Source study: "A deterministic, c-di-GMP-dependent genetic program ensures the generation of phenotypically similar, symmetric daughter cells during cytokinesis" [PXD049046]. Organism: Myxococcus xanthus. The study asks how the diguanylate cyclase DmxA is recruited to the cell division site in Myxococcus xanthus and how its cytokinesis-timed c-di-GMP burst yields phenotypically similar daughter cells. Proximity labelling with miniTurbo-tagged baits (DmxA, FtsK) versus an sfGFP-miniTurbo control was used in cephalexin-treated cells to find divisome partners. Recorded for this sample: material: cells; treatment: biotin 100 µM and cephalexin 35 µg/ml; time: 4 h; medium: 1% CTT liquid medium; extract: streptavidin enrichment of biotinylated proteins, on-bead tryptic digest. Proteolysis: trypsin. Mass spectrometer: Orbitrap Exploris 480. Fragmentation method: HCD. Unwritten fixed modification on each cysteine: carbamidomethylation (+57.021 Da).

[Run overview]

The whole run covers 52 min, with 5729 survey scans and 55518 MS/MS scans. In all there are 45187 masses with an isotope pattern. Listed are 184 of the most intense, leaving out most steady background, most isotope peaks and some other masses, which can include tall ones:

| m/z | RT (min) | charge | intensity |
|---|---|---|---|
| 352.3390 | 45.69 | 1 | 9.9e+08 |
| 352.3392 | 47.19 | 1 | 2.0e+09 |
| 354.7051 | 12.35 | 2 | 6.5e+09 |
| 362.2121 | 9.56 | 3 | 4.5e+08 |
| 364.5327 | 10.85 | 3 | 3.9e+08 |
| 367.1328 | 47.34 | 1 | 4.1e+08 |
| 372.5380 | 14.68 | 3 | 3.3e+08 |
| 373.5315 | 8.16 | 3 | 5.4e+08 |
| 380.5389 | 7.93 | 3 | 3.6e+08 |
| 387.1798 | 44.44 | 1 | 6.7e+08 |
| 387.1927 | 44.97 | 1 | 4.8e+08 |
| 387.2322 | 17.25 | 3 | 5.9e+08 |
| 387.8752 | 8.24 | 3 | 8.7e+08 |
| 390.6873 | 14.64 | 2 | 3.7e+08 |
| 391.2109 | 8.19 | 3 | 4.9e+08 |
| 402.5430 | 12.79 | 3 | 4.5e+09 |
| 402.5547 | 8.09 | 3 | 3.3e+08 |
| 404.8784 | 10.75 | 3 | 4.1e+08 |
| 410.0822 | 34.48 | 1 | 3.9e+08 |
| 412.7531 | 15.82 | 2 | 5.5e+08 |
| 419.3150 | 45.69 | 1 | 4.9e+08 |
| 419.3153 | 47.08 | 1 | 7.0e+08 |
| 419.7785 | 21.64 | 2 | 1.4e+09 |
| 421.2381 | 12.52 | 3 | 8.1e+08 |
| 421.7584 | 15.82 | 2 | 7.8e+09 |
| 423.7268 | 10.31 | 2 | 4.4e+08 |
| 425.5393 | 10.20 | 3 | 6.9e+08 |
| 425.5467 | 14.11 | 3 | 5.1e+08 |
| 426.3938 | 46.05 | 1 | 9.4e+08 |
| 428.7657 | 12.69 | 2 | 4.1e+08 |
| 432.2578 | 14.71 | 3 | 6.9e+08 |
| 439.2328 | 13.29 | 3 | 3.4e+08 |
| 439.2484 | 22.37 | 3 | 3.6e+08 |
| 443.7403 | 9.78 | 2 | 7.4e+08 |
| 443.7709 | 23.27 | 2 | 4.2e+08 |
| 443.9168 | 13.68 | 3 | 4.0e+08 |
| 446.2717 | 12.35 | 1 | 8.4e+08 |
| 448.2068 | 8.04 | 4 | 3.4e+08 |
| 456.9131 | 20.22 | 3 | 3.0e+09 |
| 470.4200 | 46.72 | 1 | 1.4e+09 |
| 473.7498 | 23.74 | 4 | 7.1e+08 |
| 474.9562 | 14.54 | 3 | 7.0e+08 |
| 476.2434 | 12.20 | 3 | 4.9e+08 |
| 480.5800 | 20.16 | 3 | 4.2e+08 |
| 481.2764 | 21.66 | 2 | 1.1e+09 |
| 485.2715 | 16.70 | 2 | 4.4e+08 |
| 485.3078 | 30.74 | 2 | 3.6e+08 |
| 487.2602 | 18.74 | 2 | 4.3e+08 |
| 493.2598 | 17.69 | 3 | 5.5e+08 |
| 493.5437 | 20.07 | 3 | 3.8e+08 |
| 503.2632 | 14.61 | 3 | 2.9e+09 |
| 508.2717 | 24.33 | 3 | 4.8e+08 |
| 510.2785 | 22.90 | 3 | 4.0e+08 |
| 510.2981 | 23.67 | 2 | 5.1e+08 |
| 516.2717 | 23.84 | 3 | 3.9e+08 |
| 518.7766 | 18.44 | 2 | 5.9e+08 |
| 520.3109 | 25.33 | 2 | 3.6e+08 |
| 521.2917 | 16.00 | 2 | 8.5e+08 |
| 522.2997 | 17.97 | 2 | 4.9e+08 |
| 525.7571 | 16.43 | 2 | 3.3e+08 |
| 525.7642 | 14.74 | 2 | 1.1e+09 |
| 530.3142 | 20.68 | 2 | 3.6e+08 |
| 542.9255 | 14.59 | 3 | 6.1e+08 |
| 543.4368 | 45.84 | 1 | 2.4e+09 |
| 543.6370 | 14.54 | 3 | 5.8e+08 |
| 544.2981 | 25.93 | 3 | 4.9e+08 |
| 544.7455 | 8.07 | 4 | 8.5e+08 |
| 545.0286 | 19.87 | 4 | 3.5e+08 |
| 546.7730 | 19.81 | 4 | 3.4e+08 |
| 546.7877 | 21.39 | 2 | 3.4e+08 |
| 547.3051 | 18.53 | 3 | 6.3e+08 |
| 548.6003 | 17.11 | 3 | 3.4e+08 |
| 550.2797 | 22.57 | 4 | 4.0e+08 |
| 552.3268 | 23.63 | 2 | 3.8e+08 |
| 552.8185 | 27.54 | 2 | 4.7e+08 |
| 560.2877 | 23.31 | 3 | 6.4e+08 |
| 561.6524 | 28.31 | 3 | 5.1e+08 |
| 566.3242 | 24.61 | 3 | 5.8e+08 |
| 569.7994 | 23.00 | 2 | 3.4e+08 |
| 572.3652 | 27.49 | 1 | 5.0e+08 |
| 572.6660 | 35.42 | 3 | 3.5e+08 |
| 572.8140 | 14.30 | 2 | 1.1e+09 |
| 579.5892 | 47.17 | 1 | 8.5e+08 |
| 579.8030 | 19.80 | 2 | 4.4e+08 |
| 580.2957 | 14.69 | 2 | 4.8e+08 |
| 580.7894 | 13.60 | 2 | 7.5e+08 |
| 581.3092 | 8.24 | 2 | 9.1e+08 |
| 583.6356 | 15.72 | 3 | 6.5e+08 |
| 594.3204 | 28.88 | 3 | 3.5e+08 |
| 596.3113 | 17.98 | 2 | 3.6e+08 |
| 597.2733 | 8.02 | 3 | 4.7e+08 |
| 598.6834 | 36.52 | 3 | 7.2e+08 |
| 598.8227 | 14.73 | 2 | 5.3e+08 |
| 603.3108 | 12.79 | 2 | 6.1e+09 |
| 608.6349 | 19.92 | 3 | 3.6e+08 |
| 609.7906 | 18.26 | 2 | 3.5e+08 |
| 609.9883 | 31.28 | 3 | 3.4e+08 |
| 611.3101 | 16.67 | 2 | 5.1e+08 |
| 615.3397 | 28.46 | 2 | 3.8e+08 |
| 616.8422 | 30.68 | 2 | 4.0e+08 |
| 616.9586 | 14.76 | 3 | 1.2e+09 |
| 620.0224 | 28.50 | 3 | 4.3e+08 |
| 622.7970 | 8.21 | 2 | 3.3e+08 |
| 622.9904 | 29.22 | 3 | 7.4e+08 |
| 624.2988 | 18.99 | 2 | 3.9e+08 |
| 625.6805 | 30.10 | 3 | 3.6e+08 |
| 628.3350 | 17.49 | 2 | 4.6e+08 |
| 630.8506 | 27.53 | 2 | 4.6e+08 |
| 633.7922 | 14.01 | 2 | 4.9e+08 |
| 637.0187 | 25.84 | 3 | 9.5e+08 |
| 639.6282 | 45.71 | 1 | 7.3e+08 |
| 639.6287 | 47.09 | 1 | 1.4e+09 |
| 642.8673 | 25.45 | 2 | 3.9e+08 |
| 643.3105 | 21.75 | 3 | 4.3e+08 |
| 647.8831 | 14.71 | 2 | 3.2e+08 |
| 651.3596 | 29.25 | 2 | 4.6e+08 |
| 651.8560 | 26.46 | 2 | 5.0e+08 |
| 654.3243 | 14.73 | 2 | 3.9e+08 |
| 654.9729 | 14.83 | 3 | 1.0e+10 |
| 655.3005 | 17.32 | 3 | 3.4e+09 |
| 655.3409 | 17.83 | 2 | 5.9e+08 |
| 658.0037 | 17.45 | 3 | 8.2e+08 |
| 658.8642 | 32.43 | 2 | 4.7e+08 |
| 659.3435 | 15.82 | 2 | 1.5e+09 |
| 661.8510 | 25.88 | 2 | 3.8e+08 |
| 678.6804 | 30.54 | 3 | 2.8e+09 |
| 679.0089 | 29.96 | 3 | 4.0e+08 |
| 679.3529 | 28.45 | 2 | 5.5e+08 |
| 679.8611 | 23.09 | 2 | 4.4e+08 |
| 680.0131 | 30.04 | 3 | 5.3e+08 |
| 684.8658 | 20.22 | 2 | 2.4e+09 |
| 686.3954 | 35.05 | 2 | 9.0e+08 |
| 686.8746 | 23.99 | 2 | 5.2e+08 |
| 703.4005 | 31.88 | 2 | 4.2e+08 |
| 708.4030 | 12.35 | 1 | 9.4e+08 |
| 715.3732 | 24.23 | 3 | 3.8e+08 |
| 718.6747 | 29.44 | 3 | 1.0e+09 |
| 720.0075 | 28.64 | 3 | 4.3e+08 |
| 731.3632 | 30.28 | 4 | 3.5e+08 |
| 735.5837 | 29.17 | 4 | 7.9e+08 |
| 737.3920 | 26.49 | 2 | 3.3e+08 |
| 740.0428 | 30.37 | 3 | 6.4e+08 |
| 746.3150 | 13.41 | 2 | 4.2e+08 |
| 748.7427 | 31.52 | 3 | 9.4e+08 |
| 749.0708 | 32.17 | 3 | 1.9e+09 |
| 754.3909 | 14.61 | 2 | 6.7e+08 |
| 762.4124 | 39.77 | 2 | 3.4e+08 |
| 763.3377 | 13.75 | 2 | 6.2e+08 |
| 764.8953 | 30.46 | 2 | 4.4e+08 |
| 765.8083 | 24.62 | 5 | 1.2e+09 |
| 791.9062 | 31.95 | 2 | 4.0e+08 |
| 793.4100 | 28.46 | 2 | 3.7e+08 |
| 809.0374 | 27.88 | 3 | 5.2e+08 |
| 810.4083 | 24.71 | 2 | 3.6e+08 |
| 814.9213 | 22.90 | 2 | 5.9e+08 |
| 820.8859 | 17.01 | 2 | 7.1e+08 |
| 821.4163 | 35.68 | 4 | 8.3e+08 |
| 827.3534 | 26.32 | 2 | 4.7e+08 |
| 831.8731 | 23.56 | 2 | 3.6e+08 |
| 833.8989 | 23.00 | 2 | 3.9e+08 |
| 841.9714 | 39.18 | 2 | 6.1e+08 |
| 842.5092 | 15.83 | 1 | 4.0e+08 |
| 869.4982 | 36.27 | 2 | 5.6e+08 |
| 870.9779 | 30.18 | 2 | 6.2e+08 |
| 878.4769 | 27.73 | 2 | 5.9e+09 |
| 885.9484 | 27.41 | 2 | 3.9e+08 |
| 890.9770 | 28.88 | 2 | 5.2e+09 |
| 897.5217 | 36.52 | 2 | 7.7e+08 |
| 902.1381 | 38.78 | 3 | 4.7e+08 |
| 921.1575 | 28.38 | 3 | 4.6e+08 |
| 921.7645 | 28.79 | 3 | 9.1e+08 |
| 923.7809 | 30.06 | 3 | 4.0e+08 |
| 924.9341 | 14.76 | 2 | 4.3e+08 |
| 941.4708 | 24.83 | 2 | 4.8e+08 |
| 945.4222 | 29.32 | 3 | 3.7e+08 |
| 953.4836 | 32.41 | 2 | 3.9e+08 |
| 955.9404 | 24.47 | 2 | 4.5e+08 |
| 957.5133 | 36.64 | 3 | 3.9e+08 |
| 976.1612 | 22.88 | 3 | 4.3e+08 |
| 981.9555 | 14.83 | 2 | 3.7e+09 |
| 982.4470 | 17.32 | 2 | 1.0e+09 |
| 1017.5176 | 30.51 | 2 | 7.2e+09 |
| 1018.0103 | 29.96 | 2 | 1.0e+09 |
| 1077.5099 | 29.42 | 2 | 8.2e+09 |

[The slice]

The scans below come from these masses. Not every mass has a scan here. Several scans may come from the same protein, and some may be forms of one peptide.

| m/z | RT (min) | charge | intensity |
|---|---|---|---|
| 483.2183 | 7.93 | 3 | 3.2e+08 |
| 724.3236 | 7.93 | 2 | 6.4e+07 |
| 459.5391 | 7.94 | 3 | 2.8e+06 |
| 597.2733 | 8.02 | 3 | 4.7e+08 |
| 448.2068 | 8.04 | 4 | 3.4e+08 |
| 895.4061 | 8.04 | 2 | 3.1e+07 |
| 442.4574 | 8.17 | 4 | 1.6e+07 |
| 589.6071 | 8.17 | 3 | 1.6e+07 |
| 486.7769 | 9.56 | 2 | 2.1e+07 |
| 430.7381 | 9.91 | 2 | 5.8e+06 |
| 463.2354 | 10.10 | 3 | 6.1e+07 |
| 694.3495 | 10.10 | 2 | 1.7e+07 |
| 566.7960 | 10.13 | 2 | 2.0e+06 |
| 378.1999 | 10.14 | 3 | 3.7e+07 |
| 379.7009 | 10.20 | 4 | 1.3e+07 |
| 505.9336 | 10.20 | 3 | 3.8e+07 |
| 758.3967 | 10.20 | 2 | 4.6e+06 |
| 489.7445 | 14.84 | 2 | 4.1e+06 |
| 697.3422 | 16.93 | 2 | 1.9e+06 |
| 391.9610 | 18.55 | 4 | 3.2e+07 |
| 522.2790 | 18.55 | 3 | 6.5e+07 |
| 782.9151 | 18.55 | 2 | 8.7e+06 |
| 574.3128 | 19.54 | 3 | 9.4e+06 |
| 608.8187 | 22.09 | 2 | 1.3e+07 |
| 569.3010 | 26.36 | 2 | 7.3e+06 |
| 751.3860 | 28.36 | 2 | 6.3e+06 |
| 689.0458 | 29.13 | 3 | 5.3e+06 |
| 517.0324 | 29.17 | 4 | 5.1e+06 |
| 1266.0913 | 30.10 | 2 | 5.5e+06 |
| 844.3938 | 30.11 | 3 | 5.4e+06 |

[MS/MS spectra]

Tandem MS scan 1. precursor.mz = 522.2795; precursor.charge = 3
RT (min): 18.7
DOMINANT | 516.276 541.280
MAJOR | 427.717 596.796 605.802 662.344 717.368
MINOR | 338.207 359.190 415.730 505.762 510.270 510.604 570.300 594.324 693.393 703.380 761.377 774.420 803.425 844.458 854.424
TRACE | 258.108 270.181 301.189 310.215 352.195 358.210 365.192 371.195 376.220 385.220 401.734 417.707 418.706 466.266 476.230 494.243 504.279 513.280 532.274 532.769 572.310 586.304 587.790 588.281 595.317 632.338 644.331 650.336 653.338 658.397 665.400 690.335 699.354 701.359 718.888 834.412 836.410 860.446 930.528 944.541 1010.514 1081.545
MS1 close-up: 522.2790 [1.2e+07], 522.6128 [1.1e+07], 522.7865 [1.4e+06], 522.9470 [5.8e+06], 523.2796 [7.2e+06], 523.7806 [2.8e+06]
Ions assigned: 376.220 -> y3 +QTK; 513.280 -> y4 +H; 570.300 -> y5 +G; 717.368 -> y6 +F; 359.190 -> y6^2; 854.424 -> y7 +H; 427.717 -> y7^2; 1010.514 -> y9 +GV; 505.762 -> y9^2; 1081.545 -> y10 +A; 541.280 -> y10^2; 605.802 -> y11^2 +E; 662.344 -> y12^2 +L; 718.888 -> y13^2 +L; 358.210 -> y3-H2O; 699.354 -> y6-H2O; 836.410 -> y7-H2O; 532.274 -> y10-H2O^2; 532.769 -> y10-NH3^2; 596.796 -> y11-H2O^2; 653.338 -> y12-H2O^2; 338.207 -> b3-NH3; 466.266 -> b4-H2O; 594.324 -> b6-H2O; 693.393 -> b7-H2O; 415.730 -> b8-H2O^2; 586.304 -> b11-H2O^2; 650.336 -> b12-H2O^2; 516.276 -> precursor-H2O^3; 258.108 -> internal-EAG; 365.192 -> internal-AGVH; 371.195 -> internal-LEAG
Candidates: {"QLLEAGVHFGHQTK": 0.99}
Source protein: Small ribosomal subunit protein uS2 (rpsB, Q1D1H9)

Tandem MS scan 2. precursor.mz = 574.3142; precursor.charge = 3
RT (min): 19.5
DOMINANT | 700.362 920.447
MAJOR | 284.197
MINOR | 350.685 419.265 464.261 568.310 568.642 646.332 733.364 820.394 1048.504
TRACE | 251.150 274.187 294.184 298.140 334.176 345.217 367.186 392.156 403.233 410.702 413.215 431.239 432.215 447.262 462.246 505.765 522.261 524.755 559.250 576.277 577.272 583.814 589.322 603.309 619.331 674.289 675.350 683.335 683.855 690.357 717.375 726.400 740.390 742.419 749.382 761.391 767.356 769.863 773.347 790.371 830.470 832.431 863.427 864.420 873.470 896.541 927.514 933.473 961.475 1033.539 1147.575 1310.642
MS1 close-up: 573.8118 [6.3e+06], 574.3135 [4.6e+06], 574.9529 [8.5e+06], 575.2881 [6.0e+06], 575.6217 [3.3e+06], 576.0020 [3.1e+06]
Compared with scan 1, this peptide measures about 156.10 Da heavier. Shifted by that mass, divided by the ion's charge: that scan's y5 to 726.400 (y6 here), y6 to 873.470 (y7 here), y7^2 to 505.765 (y8^2 here), y9^2 to 583.814 (y10^2 here), y10^2 to 619.331 (y11^2 here).
Ions assigned: 726.400 -> y6; 873.470 -> y7 +F; 505.765 -> y8^2 +H; 583.814 -> y10^2 +GV; 619.331 -> y11^2 +A; 683.855 -> y12^2 +E; 740.390 -> y13^2 +L; 675.350 -> y12-NH3^2; 568.310 -> precursor-H2O^3; 568.642 -> precursor-NH3^3
Candidates: {"QLLEAGVHFGHQTKR": 0.90}
Source protein: Small ribosomal subunit protein uS2 (rpsB, Q1D1H9)
Likely also present: LANNYVDISSGSAHFK/3 at m/z 574.95, with 413.215 -> b4; 431.239 -> y3; 576.277 -> b5; 646.332 -> y6; 733.364 -> y7; 790.371 -> b7; 820.394 -> y8; 933.473 -> y9; 1048.504 -> y10; 1147.575 -> y11; 1310.642 -> y12

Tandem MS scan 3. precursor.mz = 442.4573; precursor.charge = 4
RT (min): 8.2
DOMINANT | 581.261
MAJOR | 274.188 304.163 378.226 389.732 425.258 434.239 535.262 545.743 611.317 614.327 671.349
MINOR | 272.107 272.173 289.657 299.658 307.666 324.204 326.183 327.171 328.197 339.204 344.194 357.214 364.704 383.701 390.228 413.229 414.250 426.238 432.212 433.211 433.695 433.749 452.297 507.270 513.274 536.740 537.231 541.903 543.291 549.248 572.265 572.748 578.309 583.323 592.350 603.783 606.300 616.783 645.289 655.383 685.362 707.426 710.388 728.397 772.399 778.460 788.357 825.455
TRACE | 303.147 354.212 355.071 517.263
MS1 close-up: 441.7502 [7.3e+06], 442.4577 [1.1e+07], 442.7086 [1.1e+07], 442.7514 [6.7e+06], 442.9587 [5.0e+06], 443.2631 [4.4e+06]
Ions assigned: 304.163 -> y2 +ER; 433.211 -> y3 +E; 545.743 -> y8^2; 581.261 -> y9^2 +A; 616.783 -> y10^2 +A; 645.289 -> y11^2 +G; 535.262 -> b5; 606.300 -> b6 +A; 603.783 -> b11^2; 536.740 -> y8-H2O^2; 537.231 -> y8-NH3^2; 572.265 -> y9-H2O^2; 572.748 -> y9-NH3^2; 303.147 -> b2-NH3; 507.270 -> a5; 578.309 -> a6
Candidates: {"YRASGAAERDEQEER": 0.99}
Source protein: Small ribosomal subunit protein uS2 (rpsB, Q1D1H9)

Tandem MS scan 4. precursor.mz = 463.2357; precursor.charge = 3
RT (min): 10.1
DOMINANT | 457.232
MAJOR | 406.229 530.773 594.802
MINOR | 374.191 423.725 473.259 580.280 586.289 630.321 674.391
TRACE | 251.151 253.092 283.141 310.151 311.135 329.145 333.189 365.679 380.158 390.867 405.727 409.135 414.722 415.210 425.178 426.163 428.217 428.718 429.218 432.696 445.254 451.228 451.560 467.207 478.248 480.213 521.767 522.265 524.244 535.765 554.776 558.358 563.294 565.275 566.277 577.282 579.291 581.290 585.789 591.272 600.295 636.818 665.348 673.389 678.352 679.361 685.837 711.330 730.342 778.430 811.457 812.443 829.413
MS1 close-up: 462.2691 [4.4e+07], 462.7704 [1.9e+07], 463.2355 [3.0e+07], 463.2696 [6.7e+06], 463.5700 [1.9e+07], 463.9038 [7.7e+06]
Ions assigned: 333.189 -> y3 +ASR; 591.272 -> y5 +EE; 374.191 -> y6^2 +R; 423.725 -> y7^2 +V; 473.259 -> y8^2 +V; 530.773 -> y9^2 +D; 594.802 -> y10^2 +Q; 630.321 -> y11^2 +A; 730.342 -> y6-NH3; 365.679 -> y6-NH3^2; 829.413 -> y7-NH3; 414.722 -> y7-H2O^2; 415.210 -> y7-NH3^2; 521.767 -> y9-H2O^2; 586.289 -> y10-NH3^2; 310.151 -> b3-H2O; 311.135 -> b3-NH3; 425.178 -> b4-H2O; 426.163 -> b4-NH3; 524.244 -> b5-H2O; 554.776 -> b10-H2O^2; 457.232 -> precursor-H2O^3; 522.265 -> y9-H2O^2 M+1
Candidates: {"QAQDVVREEASR": 0.99}
Source protein: Small ribosomal subunit protein uS2 (rpsB, Q1D1H9)
Likely also present: IHDNVVVK/2 at m/z 462.27, with 251.151 -> b2; 558.358 -> y5; 579.291 -> b5; 673.389 -> y6; 678.352 -> b6

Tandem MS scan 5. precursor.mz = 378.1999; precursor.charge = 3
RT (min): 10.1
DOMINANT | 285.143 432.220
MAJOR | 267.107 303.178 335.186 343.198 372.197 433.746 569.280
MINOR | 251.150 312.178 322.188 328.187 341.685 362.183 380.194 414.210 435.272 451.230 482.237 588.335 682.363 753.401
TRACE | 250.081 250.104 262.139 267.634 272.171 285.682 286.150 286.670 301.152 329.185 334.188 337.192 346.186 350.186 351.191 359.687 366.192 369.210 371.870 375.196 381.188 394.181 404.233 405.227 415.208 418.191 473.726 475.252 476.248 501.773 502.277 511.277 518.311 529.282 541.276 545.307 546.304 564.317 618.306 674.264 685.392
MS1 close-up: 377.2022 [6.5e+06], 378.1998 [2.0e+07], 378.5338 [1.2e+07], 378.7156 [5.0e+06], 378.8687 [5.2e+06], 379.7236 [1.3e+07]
Ions assigned: 303.178 -> y3 +AGR; 432.220 -> y4 +E; 569.280 -> y5 +H; 285.143 -> y5^2; 682.363 -> y6 +I; 341.685 -> y6^2; 753.401 -> y7 +A; 433.746 -> y8^2 +I; 502.277 -> y9^2 +H; 335.186 -> y9^3; 267.107 -> b2 +EH; 380.194 -> b3 +I; 451.230 -> b4 +A; 564.317 -> b5 +I; 351.191 -> b6^2 +H; 286.150 -> y3-NH3; 414.210 -> y4-H2O; 362.183 -> b3-H2O; 546.304 -> b5-H2O; 372.197 -> precursor-H2O^3; 251.150 -> internal-HI; 322.188 -> internal-HIA; 435.272 -> internal-HIAI
Candidates: {"EHIAIHEAGR": 0.99}
Source protein: Small ribosomal subunit protein uS2 (rpsB, Q1D1H9)

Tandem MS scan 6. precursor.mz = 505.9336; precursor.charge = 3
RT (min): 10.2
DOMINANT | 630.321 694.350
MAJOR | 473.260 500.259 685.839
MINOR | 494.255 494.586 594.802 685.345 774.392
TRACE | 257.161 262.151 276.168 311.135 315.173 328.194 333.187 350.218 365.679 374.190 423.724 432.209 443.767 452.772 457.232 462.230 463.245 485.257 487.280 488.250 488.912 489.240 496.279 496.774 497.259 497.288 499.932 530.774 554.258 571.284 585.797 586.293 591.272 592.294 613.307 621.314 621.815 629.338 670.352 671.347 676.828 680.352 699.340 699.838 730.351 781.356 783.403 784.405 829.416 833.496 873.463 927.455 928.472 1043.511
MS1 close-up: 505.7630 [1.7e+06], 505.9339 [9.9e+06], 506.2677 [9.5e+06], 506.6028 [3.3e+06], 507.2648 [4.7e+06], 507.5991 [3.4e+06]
Against scan 4, this peptide measures about 128.09 Da heavier. Recurring here: scan 4's y3, y5, y6^2, y7^2, y8^2, y9^2, y10^2 and y11^2.
Ions assigned: 262.151 -> y2 +SR; 333.187 -> y3 +A; 462.230 -> y4 +E; 591.272 -> y5 +E; 374.190 -> y6^2 +R; 423.724 -> y7^2 +V; 473.260 -> y8^2 +V; 530.774 -> y9^2 +D; 594.802 -> y10^2 +Q; 630.321 -> y11^2 +A; 694.350 -> y12^2 +Q; 257.161 -> b2 +KQ; 328.194 -> b3 +A; 571.284 -> b5 +QD; 670.352 -> b6 +V; 671.347 -> b12^2; 730.351 -> y6-NH3; 365.679 -> y6-NH3^2; 829.416 -> y7-NH3; 1043.511 -> y9-NH3; 585.797 -> y10-H2O^2; 586.293 -> y10-NH3^2; 621.314 -> y11-H2O^2; 685.345 -> y12-H2O^2; 685.839 -> y12-NH3^2; 554.258 -> b5-NH3; 499.932 -> precursor-H2O^3; 500.259 -> precursor-NH3^3; 621.815 -> y11-H2O^2 M+1
Candidates: {"KQAQDVVREEASR": 0.99}
Source protein: Small ribosomal subunit protein uS2 (rpsB, Q1D1H9)

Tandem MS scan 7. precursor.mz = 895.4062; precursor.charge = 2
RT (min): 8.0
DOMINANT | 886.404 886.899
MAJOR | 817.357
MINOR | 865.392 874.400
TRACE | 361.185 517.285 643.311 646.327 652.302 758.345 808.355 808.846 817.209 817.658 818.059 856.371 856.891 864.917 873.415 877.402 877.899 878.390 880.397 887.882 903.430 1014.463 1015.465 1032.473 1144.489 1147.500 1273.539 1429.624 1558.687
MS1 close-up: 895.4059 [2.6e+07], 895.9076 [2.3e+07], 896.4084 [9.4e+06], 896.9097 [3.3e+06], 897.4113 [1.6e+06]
Ions assigned: 361.185 -> y3 +EGR; 517.285 -> y4 +R; 646.327 -> y5 +E; 903.430 -> y7 +QE; 1032.473 -> y8 +E; 1147.500 -> y9 +D; 652.302 -> y10^2 +R; 643.311 -> b7; 758.345 -> b8 +D; 1144.489 -> b11 +EQE; 1273.539 -> b12 +E; 1429.624 -> b13 +R; 1558.687 -> b14 +E; 808.355 -> b15^2 +G; 1014.463 -> y8-H2O; 886.404 -> precursor-H2O^2; 886.899 -> precursor-NH3^2
Candidates: {"ASGAAERDEQEEREGR": 0.99}
Source protein: Small ribosomal subunit protein uS2 (rpsB, Q1D1H9)

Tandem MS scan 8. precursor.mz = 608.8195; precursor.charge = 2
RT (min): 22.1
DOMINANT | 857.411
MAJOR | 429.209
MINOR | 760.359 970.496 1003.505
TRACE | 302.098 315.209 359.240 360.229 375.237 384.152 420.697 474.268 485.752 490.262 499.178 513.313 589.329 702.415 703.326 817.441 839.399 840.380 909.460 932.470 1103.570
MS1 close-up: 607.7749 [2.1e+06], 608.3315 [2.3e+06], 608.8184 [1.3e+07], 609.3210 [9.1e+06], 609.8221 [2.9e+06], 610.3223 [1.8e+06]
Ions assigned: 359.240 -> y3 +AIR; 474.268 -> y4 +D; 760.359 -> y7 +GND; 857.411 -> y8 +P; 429.209 -> y8^2; 970.496 -> y9 +I; 485.752 -> y9^2; 360.229 -> b3 +FVI; 839.399 -> y8-H2O; 420.697 -> y8-NH3^2; 302.098 -> internal-DDA; 384.152 -> internal-PGND; 499.178 -> internal-PGNDD
Candidates: {"FVIPGNDDAIR": 0.99}
Source protein: Small ribosomal subunit protein uS2 (rpsB, Q1D1H9)

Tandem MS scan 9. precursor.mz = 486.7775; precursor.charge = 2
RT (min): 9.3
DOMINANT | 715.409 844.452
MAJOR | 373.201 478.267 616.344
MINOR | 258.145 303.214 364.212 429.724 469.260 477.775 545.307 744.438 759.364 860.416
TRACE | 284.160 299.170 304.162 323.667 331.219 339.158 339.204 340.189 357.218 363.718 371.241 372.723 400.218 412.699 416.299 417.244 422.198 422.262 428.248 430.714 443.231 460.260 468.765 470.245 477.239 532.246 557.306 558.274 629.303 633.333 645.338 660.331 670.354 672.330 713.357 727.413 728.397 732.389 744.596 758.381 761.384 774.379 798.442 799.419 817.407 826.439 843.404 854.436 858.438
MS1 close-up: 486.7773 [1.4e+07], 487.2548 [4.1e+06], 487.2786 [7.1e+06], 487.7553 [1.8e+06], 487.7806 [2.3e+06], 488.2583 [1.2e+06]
Ions assigned: 304.162 -> y2 +ER; 417.244 -> y3 +L; 545.307 -> y4 +Q; 616.344 -> y5 +A; 715.409 -> y6 +V; 844.452 -> y7 +E; 258.145 -> b2 +KE; 357.218 -> b3 +V; 428.248 -> b4 +A; 798.442 -> b7 +QLE; 400.218 -> y3-NH3; 826.439 -> y7-H2O; 339.204 -> b3-H2O; 340.189 -> b3-NH3; 477.775 -> precursor-H2O^2; 478.267 -> precursor-NH3^2; 299.170 -> internal-VAQ
Candidates: {"KEVAQLER": 0.99}
Source protein: Small ribosomal subunit protein uS2 (rpsB, Q1D1H9)

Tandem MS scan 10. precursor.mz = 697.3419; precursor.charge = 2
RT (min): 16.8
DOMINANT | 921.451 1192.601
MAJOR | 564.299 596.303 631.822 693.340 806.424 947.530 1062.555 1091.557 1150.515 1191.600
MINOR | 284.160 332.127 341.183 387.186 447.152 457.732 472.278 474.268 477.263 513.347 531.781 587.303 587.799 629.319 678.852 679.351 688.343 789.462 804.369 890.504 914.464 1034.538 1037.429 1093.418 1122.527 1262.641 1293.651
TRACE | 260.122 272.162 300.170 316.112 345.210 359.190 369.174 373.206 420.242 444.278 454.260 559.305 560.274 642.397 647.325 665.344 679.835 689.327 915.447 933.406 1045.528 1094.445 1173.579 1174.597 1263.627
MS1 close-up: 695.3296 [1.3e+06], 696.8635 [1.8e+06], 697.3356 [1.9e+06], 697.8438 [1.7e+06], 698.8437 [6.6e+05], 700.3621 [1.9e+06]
Ions assigned: 513.347 -> y4; 642.397 -> y5 +E; 789.462 -> y6 +F; 890.504 -> y7 +T; 947.530 -> y8 +G; 474.268 -> y8^2; 1062.555 -> y9 +D; 531.781 -> y9^2; 1191.600 -> y10 +E; 596.303 -> y10^2; 1262.641 -> y11 +A; 631.822 -> y11^2; 332.127 -> b3 +MAE; 447.152 -> b4 +D; 1037.429 -> b9; 1150.515 -> b10 +L; 1045.528 -> y9-NH3; 1173.579 -> y10-H2O; 587.303 -> y10-H2O^2; 1122.527 -> a10; 688.343 -> precursor-H2O^2; 316.112 -> internal-AED
Candidates: {"MAEDGTFERLPK": 0.99}
Source protein: Small ribosomal subunit protein uS2 (rpsB, Q1D1H9)
Likely also present: VTTGLDIESGSVSK/2 at m/z 696.86, with 359.190 -> b4; 420.242 -> y4; 472.278 -> b5; 477.263 -> y5; 564.299 -> y6; 693.340 -> y7; 806.424 -> y8; 921.451 -> y9; 1034.538 -> y10; 1091.557 -> y11; 1192.601 -> y12; 1293.651 -> y13

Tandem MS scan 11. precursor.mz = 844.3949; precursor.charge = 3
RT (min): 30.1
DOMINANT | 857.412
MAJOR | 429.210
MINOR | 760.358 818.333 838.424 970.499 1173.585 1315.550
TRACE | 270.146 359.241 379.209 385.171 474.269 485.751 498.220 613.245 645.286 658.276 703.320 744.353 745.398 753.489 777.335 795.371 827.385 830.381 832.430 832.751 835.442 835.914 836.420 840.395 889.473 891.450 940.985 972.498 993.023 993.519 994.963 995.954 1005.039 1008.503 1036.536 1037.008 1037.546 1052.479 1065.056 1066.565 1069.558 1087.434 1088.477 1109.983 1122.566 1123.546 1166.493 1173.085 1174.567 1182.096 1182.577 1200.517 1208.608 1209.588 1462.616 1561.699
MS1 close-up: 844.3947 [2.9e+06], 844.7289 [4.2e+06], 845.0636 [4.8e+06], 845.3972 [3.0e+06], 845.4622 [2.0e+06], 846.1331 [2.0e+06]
Compared with scan 8, this peptide measures about 1314.54 Da heavier. Recurring here: that scan's y3, y4, y7, y8, y8^2, y9 and y9^2.
Ions assigned: 359.241 -> y3 +AIR; 474.269 -> y4 +D; 760.358 -> y7 +GND; 857.412 -> y8 +P; 429.210 -> y8^2; 970.499 -> y9 +I; 485.751 -> y9^2; 1069.558 -> y10 +V; 994.963 -> y18^2; 818.333 -> b7; 1087.434 -> b10 +PDG; 1200.517 -> b11 +I; 1315.550 -> b12 +D; 1462.616 -> b13 +F; 1561.699 -> b14 +V; 840.395 -> y8-NH3; 498.220 -> internal-PDGID; 645.286 -> internal-PDGIDF
Candidates: {"LVDTNCDPDGIDFVIPGNDDAIR": 0.99}
Source protein: Small ribosomal subunit protein uS2 (rpsB, Q1D1H9)

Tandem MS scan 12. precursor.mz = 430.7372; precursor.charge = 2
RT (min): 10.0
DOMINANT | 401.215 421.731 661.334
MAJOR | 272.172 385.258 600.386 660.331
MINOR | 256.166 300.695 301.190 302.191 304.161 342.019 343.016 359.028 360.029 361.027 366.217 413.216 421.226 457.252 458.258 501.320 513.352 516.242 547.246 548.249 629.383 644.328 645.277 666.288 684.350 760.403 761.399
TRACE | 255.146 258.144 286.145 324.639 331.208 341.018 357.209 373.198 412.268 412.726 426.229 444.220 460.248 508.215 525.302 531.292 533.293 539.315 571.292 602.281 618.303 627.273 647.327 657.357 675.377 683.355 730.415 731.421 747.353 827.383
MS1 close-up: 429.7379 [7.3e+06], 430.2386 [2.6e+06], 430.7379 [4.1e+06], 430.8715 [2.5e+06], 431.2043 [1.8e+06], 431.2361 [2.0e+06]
Ions assigned: 272.172 -> y2 +PR; 385.258 -> y3 +L; 513.352 -> y4 +K; 600.386 -> y5 +S; 300.695 -> y5^2; 731.421 -> y6 +M; 366.217 -> y6^2; 255.146 -> y2-NH3; 357.209 -> y6-H2O^2; 571.292 -> b5-H2O; 286.145 -> b5-H2O^2; 421.731 -> precursor-H2O^2
Candidates: {"EMSKLPR": 0.99}
Source protein: Small ribosomal subunit protein uS2 (rpsB, Q1D1H9)

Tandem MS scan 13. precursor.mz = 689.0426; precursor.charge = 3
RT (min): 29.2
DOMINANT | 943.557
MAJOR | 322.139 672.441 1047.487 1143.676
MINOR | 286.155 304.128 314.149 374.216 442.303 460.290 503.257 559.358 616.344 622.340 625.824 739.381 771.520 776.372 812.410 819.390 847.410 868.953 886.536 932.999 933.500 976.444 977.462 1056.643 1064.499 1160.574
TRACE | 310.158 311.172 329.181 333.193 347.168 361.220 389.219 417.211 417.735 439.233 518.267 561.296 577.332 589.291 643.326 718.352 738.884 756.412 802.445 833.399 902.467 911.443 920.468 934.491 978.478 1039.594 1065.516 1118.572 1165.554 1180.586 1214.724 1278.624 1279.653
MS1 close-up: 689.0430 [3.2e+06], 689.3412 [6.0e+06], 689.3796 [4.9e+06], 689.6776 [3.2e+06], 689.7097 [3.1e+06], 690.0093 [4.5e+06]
Ions assigned: 374.216 -> y4; 503.257 -> y5 +E; 616.344 -> y6 +L; 776.372 -> y7 +C; 847.410 -> y8 +A; 976.444 -> y9 +E; 1047.487 -> y10 +A; 1160.574 -> y11 +I; 738.884 -> y14^2 +TSK; 812.410 -> y15^2 +F; 868.953 -> y16^2 +L; 932.999 -> y17^2 +K; 622.340 -> y17^3; 442.303 -> b4; 933.500 -> y17^2 M+1
Candidates: {"SIKLFTSKIAEACLEGAAR": 0.99}
Source protein: Small ribosomal subunit protein uS2 (rpsB, Q1D1H9)
Likely also present: YASIGDVIVVSVR/2 at m/z 689.39, with 322.139 -> b3; 361.220 -> y3; 460.290 -> y4; 559.358 -> y5; 672.441 -> y6; 886.536 -> y8; 943.557 -> y9; 1056.643 -> y10; 1143.676 -> y11

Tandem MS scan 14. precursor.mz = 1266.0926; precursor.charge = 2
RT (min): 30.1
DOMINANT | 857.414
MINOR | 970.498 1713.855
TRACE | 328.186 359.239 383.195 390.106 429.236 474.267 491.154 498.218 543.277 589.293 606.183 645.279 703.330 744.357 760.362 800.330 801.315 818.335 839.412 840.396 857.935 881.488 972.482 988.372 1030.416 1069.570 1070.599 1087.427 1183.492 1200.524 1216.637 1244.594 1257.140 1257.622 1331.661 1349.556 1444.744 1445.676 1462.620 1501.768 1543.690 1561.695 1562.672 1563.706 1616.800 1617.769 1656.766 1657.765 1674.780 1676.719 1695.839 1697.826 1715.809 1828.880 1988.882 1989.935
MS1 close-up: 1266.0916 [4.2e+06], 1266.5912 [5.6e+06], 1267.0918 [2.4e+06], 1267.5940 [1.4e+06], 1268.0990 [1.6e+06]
Same neutral mass as scan 11, at another charge and at about the same time. The peaks in common include scan 11's b13, b14, y3, y4, y7, y8, y9 and y10.
Ions assigned: 359.239 -> y3 +AIR; 474.267 -> y4 +D; 589.293 -> y5 +D; 703.330 -> y6 +N; 760.362 -> y7 +G; 857.414 -> y8 +P; 970.498 -> y9 +I; 1069.570 -> y10 +V; 1216.637 -> y11 +F; 1331.661 -> y12 +D; 1444.744 -> y13 +I; 1501.768 -> y14 +G; 1616.800 -> y15 +D; 1713.855 -> y16 +P; 1828.880 -> y17 +D; 1988.882 -> y18 +C; 328.186 -> b3 +LVD; 429.236 -> b4 +T; 543.277 -> b5 +N; 818.335 -> b7 +CD; 1030.416 -> b9 +PD; 1087.427 -> b10 +G; 1200.524 -> b11 +I; 1462.620 -> b13 +DF; 1561.695 -> b14 +V; 1674.780 -> b15 +I; 839.412 -> y8-H2O; 840.396 -> y8-NH3; 1695.839 -> y16-H2O; 800.330 -> b7-H2O; 801.315 -> b7-NH3; 1183.492 -> b11-NH3; 1543.690 -> b14-H2O; 1656.766 -> b15-H2O; 1657.765 -> b15-NH3; 383.195 -> internal-PDGI; 390.106 -> internal-NCD; 491.154 -> internal-DTNC; 498.218 -> internal-PDGID
Candidates: {"LVDTNCDPDGIDFVIPGNDDAIR": 0.99}
Source protein: Small ribosomal subunit protein uS2 (rpsB, Q1D1H9)

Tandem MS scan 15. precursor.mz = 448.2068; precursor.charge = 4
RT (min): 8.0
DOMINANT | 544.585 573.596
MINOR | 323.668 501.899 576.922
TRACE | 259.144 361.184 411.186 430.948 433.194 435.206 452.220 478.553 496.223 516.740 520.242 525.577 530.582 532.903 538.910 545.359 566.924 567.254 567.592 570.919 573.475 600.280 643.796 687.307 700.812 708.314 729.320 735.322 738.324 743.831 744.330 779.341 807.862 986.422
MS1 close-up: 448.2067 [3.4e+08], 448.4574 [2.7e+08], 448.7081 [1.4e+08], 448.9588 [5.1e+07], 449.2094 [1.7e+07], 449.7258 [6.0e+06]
Ions assigned: 361.184 -> y3 +EGR; 259.144 -> y4^2 +R; 323.668 -> y5^2 +E; 452.220 -> y7^2 +QE; 516.740 -> y8^2 +E; 435.206 -> y10^3 +RD; 501.899 -> y12^3 +AE; 525.577 -> y13^3 +A; 544.585 -> y14^3 +G; 573.596 -> y15^3 +S; 643.796 -> y10-NH3^2; 708.314 -> y11-NH3^2; 743.831 -> y12-NH3^2; 807.862 -> y14-NH3^2; 744.330 -> y12-NH3^2 M+1
Candidates: {"ASGAAERDEQEEREGR": 0.99}
Source protein: Small ribosomal subunit protein uS2 (rpsB, Q1D1H9)

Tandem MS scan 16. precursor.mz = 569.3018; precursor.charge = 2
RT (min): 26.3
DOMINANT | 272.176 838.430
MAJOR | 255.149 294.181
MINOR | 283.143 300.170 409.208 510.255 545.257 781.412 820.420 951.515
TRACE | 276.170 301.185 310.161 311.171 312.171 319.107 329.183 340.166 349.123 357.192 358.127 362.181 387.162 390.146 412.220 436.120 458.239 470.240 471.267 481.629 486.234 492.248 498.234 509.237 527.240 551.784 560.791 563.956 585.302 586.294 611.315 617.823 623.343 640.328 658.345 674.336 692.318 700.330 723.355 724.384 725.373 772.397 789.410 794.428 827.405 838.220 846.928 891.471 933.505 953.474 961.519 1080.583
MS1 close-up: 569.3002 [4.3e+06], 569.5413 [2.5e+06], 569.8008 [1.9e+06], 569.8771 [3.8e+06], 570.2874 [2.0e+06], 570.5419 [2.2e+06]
Ions assigned: 294.181 -> y2 +FK; 409.208 -> y3 +N(+0.98); 510.255 -> y4 +T; 623.343 -> y5 +L; 312.171 -> y5^2; 724.384 -> y6 +T; 781.412 -> y7 +G; 838.430 -> y8 +G; 951.515 -> y9 +L; 300.170 -> b2 +WL; 357.192 -> b3 +G; 276.170 -> y2-H2O; 492.248 -> y4-H2O; 820.420 -> y8-H2O; 933.505 -> y9-H2O; 272.176 -> a2; 560.791 -> precursor-NH3^2; 329.183 -> internal-LGGT
Candidates: {"WLGGTLTN(+0.98)FK": 0.99}
Source protein: Small ribosomal subunit protein uS2 (rpsB, Q1D1H9)

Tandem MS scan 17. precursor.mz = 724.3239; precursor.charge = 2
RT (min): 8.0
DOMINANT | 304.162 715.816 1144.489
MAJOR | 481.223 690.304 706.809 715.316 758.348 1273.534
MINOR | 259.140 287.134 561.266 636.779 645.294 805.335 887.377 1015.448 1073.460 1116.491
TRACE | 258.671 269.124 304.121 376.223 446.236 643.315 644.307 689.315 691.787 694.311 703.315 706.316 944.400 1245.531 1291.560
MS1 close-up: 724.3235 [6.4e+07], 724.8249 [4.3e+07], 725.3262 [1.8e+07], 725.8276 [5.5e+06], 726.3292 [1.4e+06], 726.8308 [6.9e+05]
Relative to scan 3, this peptide measures about 319.17 Da lighter. Recurring here: that scan's y2 and y11^2. Moved by the same mass: scan 3's b6 to 287.134 (b4 here).
Ions assigned: 304.162 -> y2 +ER; 561.266 -> y4 +QE; 690.304 -> y5 +E; 805.335 -> y6 +D; 481.223 -> y7^2 +R; 645.294 -> y11^2; 287.134 -> b4; 643.315 -> b7 +AER; 758.348 -> b8 +D; 887.377 -> b9 +E; 1015.448 -> b10 +Q; 1144.489 -> b11 +E; 1273.534 -> b12 +E; 944.400 -> y7-NH3; 1073.460 -> y8-NH3; 636.779 -> y11-NH3^2; 269.124 -> b4-H2O; 259.140 -> a4; 1116.491 -> a11; 1245.531 -> a12; 715.316 -> precursor-H2O^2; 715.816 -> precursor-NH3^2
Candidates: {"ASGAAERDEQEER": 0.99}
Source protein: Small ribosomal subunit protein uS2 (rpsB, Q1D1H9)

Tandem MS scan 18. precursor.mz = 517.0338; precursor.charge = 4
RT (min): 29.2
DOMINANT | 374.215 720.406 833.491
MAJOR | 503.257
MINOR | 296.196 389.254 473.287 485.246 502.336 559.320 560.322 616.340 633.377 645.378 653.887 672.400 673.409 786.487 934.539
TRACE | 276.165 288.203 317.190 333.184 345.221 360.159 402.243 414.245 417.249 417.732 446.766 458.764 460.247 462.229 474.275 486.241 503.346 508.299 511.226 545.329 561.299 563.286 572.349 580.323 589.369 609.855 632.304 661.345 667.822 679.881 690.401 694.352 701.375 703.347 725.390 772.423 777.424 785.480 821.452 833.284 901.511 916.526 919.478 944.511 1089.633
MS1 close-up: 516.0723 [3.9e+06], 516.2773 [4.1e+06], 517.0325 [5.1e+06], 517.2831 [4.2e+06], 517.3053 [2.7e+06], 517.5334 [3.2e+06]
The same neutral mass as scan 13, in a different charge state and at about the same time. Recurring here: scan 13's y4, y5 and y6.
Ions assigned: 317.190 -> y3 +AAR; 374.215 -> y4 +G; 503.257 -> y5 +E; 616.340 -> y6 +L; 589.369 -> b5; 545.329 -> b10^2; 609.855 -> b11^2 +E; 645.378 -> b12^2 +A; 725.390 -> b13^2 +C; 485.246 -> y5-H2O; 572.349 -> b5-NH3; 672.400 -> b6-H2O; 389.254 -> internal-KLF
Candidates: {"SIKLFTSKIAEACLEGAAR": 0.90}
Source protein: Small ribosomal subunit protein uS2 (rpsB, Q1D1H9)
Likely also present: VTLSMLLTR/2 at m/z 517.31, with 276.165 -> y2; 502.336 -> y4; 633.377 -> y5; 720.406 -> y6; 833.491 -> y7; 934.539 -> y8

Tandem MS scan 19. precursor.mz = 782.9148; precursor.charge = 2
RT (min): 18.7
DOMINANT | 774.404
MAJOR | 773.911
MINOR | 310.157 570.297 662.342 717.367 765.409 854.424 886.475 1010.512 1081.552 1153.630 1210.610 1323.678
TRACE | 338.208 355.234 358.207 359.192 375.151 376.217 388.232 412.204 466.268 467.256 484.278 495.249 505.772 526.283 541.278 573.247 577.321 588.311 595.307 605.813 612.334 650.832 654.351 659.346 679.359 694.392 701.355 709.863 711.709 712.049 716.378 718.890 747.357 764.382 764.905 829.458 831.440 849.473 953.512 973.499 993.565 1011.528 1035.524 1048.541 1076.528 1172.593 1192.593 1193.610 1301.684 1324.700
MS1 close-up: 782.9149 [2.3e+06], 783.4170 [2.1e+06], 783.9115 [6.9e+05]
Same neutral mass as scan 1, at another charge and at about the same time. The peaks in common include that scan's y5, y6, y7, y9, y10, y10^2, y12^2 and y13^2.
Ions assigned: 376.217 -> y3 +QTK; 570.297 -> y5 +GH; 717.367 -> y6 +F; 854.424 -> y7 +H; 1010.512 -> y9 +GV; 1081.552 -> y10 +A; 541.278 -> y10^2; 1210.610 -> y11 +E; 1323.678 -> y12 +L; 662.342 -> y12^2; 718.890 -> y13^2 +L; 355.234 -> b3 +QLL; 484.278 -> b4 +E; 612.334 -> b6 +AG; 595.307 -> b11^2; 659.346 -> b12^2 +Q; 709.863 -> b13^2 +T; 358.207 -> y3-H2O; 359.192 -> y3-NH3; 1192.593 -> y11-H2O; 338.208 -> b3-NH3; 466.268 -> b4-H2O; 467.256 -> b4-NH3; 831.440 -> b8-NH3; 1035.524 -> b10-NH3; 1172.593 -> b11-NH3; 650.832 -> b12-NH3^2; 701.355 -> b13-NH3^2; 773.911 -> precursor-H2O^2; 774.404 -> precursor-NH3^2
Candidates: {"QLLEAGVHFGHQTK": 0.99}
Source protein: Small ribosomal subunit protein uS2 (rpsB, Q1D1H9)

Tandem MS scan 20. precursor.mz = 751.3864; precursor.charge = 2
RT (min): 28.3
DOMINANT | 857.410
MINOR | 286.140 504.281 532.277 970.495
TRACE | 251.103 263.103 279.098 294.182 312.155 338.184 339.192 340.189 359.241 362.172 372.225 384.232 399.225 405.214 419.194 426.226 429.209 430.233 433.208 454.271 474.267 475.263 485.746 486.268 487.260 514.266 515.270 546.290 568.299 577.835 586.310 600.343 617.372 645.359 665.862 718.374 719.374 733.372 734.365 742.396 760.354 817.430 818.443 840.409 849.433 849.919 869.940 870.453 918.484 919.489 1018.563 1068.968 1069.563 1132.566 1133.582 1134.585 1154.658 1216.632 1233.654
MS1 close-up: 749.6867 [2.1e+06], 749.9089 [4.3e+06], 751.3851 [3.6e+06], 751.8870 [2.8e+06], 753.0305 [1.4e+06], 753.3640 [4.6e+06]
Against scan 8, this peptide measures about 285.13 Da heavier. Recurring here: that scan's y3, y4, y7, y8, y8^2, y9 and y9^2. Shifted by that mass: scan 8's b3 to 645.359 (b6 here).
Ions assigned: 359.241 -> y3 +AIR; 474.267 -> y4 +D; 760.354 -> y7 +GND; 857.410 -> y8 +P; 429.209 -> y8^2; 970.495 -> y9 +I; 485.746 -> y9^2; 1069.563 -> y10 +V; 1216.632 -> y11 +F; 286.140 -> b3 +GID; 433.208 -> b4 +F; 532.277 -> b5 +V; 645.359 -> b6 +I; 514.266 -> b5-H2O; 405.214 -> a4; 504.281 -> a5; 263.103 -> internal-DF; 362.172 -> internal-DFV
Candidates: {"GIDFVIPGNDDAIR": 0.99}
Source protein: Small ribosomal subunit protein uS2 (rpsB, Q1D1H9)

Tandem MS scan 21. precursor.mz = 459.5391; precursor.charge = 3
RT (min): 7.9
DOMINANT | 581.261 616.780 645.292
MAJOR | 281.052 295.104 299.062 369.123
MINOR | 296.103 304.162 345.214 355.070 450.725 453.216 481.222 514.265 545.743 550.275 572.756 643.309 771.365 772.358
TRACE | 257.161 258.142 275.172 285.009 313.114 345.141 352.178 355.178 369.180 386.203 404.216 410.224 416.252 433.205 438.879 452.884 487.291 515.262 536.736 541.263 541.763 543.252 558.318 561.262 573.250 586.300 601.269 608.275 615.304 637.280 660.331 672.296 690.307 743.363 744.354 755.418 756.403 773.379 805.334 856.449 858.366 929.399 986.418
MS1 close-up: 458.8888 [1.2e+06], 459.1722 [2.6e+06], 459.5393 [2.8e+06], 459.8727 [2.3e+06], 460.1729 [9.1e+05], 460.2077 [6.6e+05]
Against scan 17, this peptide measures about 71.04 Da lighter. The peaks in common include that scan's y2, y4, y5, y6, y7^2 and y11^2.
Ions assigned: 304.162 -> y2 +ER; 433.205 -> y3 +E; 561.262 -> y4 +Q; 690.307 -> y5 +E; 805.334 -> y6 +D; 481.222 -> y7^2 +R; 545.743 -> y8^2 +E; 581.261 -> y9^2 +A; 616.780 -> y10^2 +A; 645.292 -> y11^2 +G; 543.252 -> y4-H2O; 672.296 -> y5-H2O; 536.736 -> y8-H2O^2
Candidates: {"SGAAERDEQEER": 0.99}
Source protein: Small ribosomal subunit protein uS2 (rpsB, Q1D1H9)

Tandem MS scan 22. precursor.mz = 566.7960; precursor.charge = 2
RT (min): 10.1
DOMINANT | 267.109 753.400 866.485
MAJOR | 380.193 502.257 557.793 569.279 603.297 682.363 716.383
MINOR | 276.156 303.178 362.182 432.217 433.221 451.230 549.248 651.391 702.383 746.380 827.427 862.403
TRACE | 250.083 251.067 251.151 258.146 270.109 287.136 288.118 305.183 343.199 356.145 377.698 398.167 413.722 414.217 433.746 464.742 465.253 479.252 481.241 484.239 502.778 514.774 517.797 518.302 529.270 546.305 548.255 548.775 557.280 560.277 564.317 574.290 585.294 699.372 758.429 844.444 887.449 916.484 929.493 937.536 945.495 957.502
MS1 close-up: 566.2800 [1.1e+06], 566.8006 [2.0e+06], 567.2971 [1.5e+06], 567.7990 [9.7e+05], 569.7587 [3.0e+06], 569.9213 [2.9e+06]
Same neutral mass as scan 5, at another charge and at about the same time. Recurring here: scan 5's b4, b5, y3, y4, y5, y6, y7 and y8^2.
Ions assigned: 303.178 -> y3 +AGR; 432.217 -> y4 +E; 569.279 -> y5 +H; 682.363 -> y6 +I; 753.400 -> y7 +A; 866.485 -> y8 +I; 433.746 -> y8^2; 267.109 -> b2 +EH; 380.193 -> b3 +I; 451.230 -> b4 +A; 564.317 -> b5 +I; 362.182 -> b3-H2O; 433.221 -> b4-H2O; 546.305 -> b5-H2O; 557.793 -> precursor-H2O^2; 251.151 -> internal-HI
Candidates: {"EHIAIHEAGR": 0.99}
Source protein: Small ribosomal subunit protein uS2 (rpsB, Q1D1H9)

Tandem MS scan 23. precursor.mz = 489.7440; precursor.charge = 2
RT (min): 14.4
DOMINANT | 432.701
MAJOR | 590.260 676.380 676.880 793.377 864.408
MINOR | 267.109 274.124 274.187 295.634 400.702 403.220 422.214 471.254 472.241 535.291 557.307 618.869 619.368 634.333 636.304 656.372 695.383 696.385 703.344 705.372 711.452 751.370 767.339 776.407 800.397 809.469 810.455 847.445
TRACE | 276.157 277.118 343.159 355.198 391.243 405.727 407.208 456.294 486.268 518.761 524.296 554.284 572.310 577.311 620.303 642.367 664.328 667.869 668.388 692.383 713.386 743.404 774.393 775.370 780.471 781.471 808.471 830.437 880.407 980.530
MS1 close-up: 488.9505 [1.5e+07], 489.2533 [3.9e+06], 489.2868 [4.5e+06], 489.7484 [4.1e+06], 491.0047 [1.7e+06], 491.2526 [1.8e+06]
Ions assigned: 407.208 -> y3 +TMR; 577.311 -> y5 +GI; 634.333 -> y6 +G; 705.372 -> y7 +A; 776.407 -> y8 +A; 847.445 -> y9 +A; 274.124 -> b3 +MAA; 554.284 -> b7-H2O
Candidates: {"MAAAGGITMR": 0.90}
Source protein: Small ribosomal subunit protein uS2 (rpsB, Q1D1H9)

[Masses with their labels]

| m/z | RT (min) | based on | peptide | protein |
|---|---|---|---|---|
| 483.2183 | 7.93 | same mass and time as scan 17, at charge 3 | ASGAAERDEQEER | rpsB |
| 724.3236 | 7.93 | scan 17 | ASGAAERDEQEER | rpsB |
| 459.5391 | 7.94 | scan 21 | SGAAERDEQEER | rpsB |
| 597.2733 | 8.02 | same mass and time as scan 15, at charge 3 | ASGAAERDEQEEREGR | rpsB |
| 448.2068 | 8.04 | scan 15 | ASGAAERDEQEEREGR | rpsB |
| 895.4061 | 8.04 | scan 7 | ASGAAERDEQEEREGR | rpsB |
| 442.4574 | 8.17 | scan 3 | YRASGAAERDEQEER | rpsB |
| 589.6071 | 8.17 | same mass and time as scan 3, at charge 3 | YRASGAAERDEQEER | rpsB |
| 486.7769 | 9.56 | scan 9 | KEVAQLER | rpsB |
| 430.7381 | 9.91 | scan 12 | EMSKLPR | rpsB |
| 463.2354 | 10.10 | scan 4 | QAQDVVREEASR | rpsB |
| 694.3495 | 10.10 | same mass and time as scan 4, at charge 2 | QAQDVVREEASR | rpsB |
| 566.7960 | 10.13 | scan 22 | EHIAIHEAGR | rpsB |
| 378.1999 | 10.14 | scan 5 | EHIAIHEAGR | rpsB |
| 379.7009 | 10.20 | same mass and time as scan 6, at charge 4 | KQAQDVVREEASR | rpsB |
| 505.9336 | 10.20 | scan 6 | KQAQDVVREEASR | rpsB |
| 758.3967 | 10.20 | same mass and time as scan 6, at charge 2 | KQAQDVVREEASR | rpsB |
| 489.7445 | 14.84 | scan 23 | MAAAGGITMR | rpsB |
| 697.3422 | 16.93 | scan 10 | MAEDGTFERLPK | rpsB |
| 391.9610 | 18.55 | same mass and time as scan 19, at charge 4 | QLLEAGVHFGHQTK | rpsB |
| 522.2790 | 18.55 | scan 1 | QLLEAGVHFGHQTK | rpsB |
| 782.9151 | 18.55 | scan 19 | QLLEAGVHFGHQTK | rpsB |
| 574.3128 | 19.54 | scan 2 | QLLEAGVHFGHQTKR | rpsB |
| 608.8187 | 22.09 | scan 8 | FVIPGNDDAIR | rpsB |
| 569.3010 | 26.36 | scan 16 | WLGGTLTN(+0.98)FK | rpsB |
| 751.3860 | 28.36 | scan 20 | GIDFVIPGNDDAIR | rpsB |
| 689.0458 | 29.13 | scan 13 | SIKLFTSKIAEACLEGAAR | rpsB |
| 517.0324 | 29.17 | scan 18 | SIKLFTSKIAEACLEGAAR | rpsB |
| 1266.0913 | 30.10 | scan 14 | LVDTNCDPDGIDFVIPGNDDAIR | rpsB |
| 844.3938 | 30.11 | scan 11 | LVDTNCDPDGIDFVIPGNDDAIR | rpsB |

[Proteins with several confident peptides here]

- Scans 1, 2, 3, 4, 5, 6, 7, 8, 9, 10, 11, 12, 13, 14, 15, 16, 17, 18, 19, 20, 21, 22 and 23: 18 peptides of Small ribosomal subunit protein uS2 (rpsB, Q1D1H9). These scans cover residues 1-25, 77-89, 99-108, 123-142, 156-162, 172-181 and 189-248 of its 312 residues.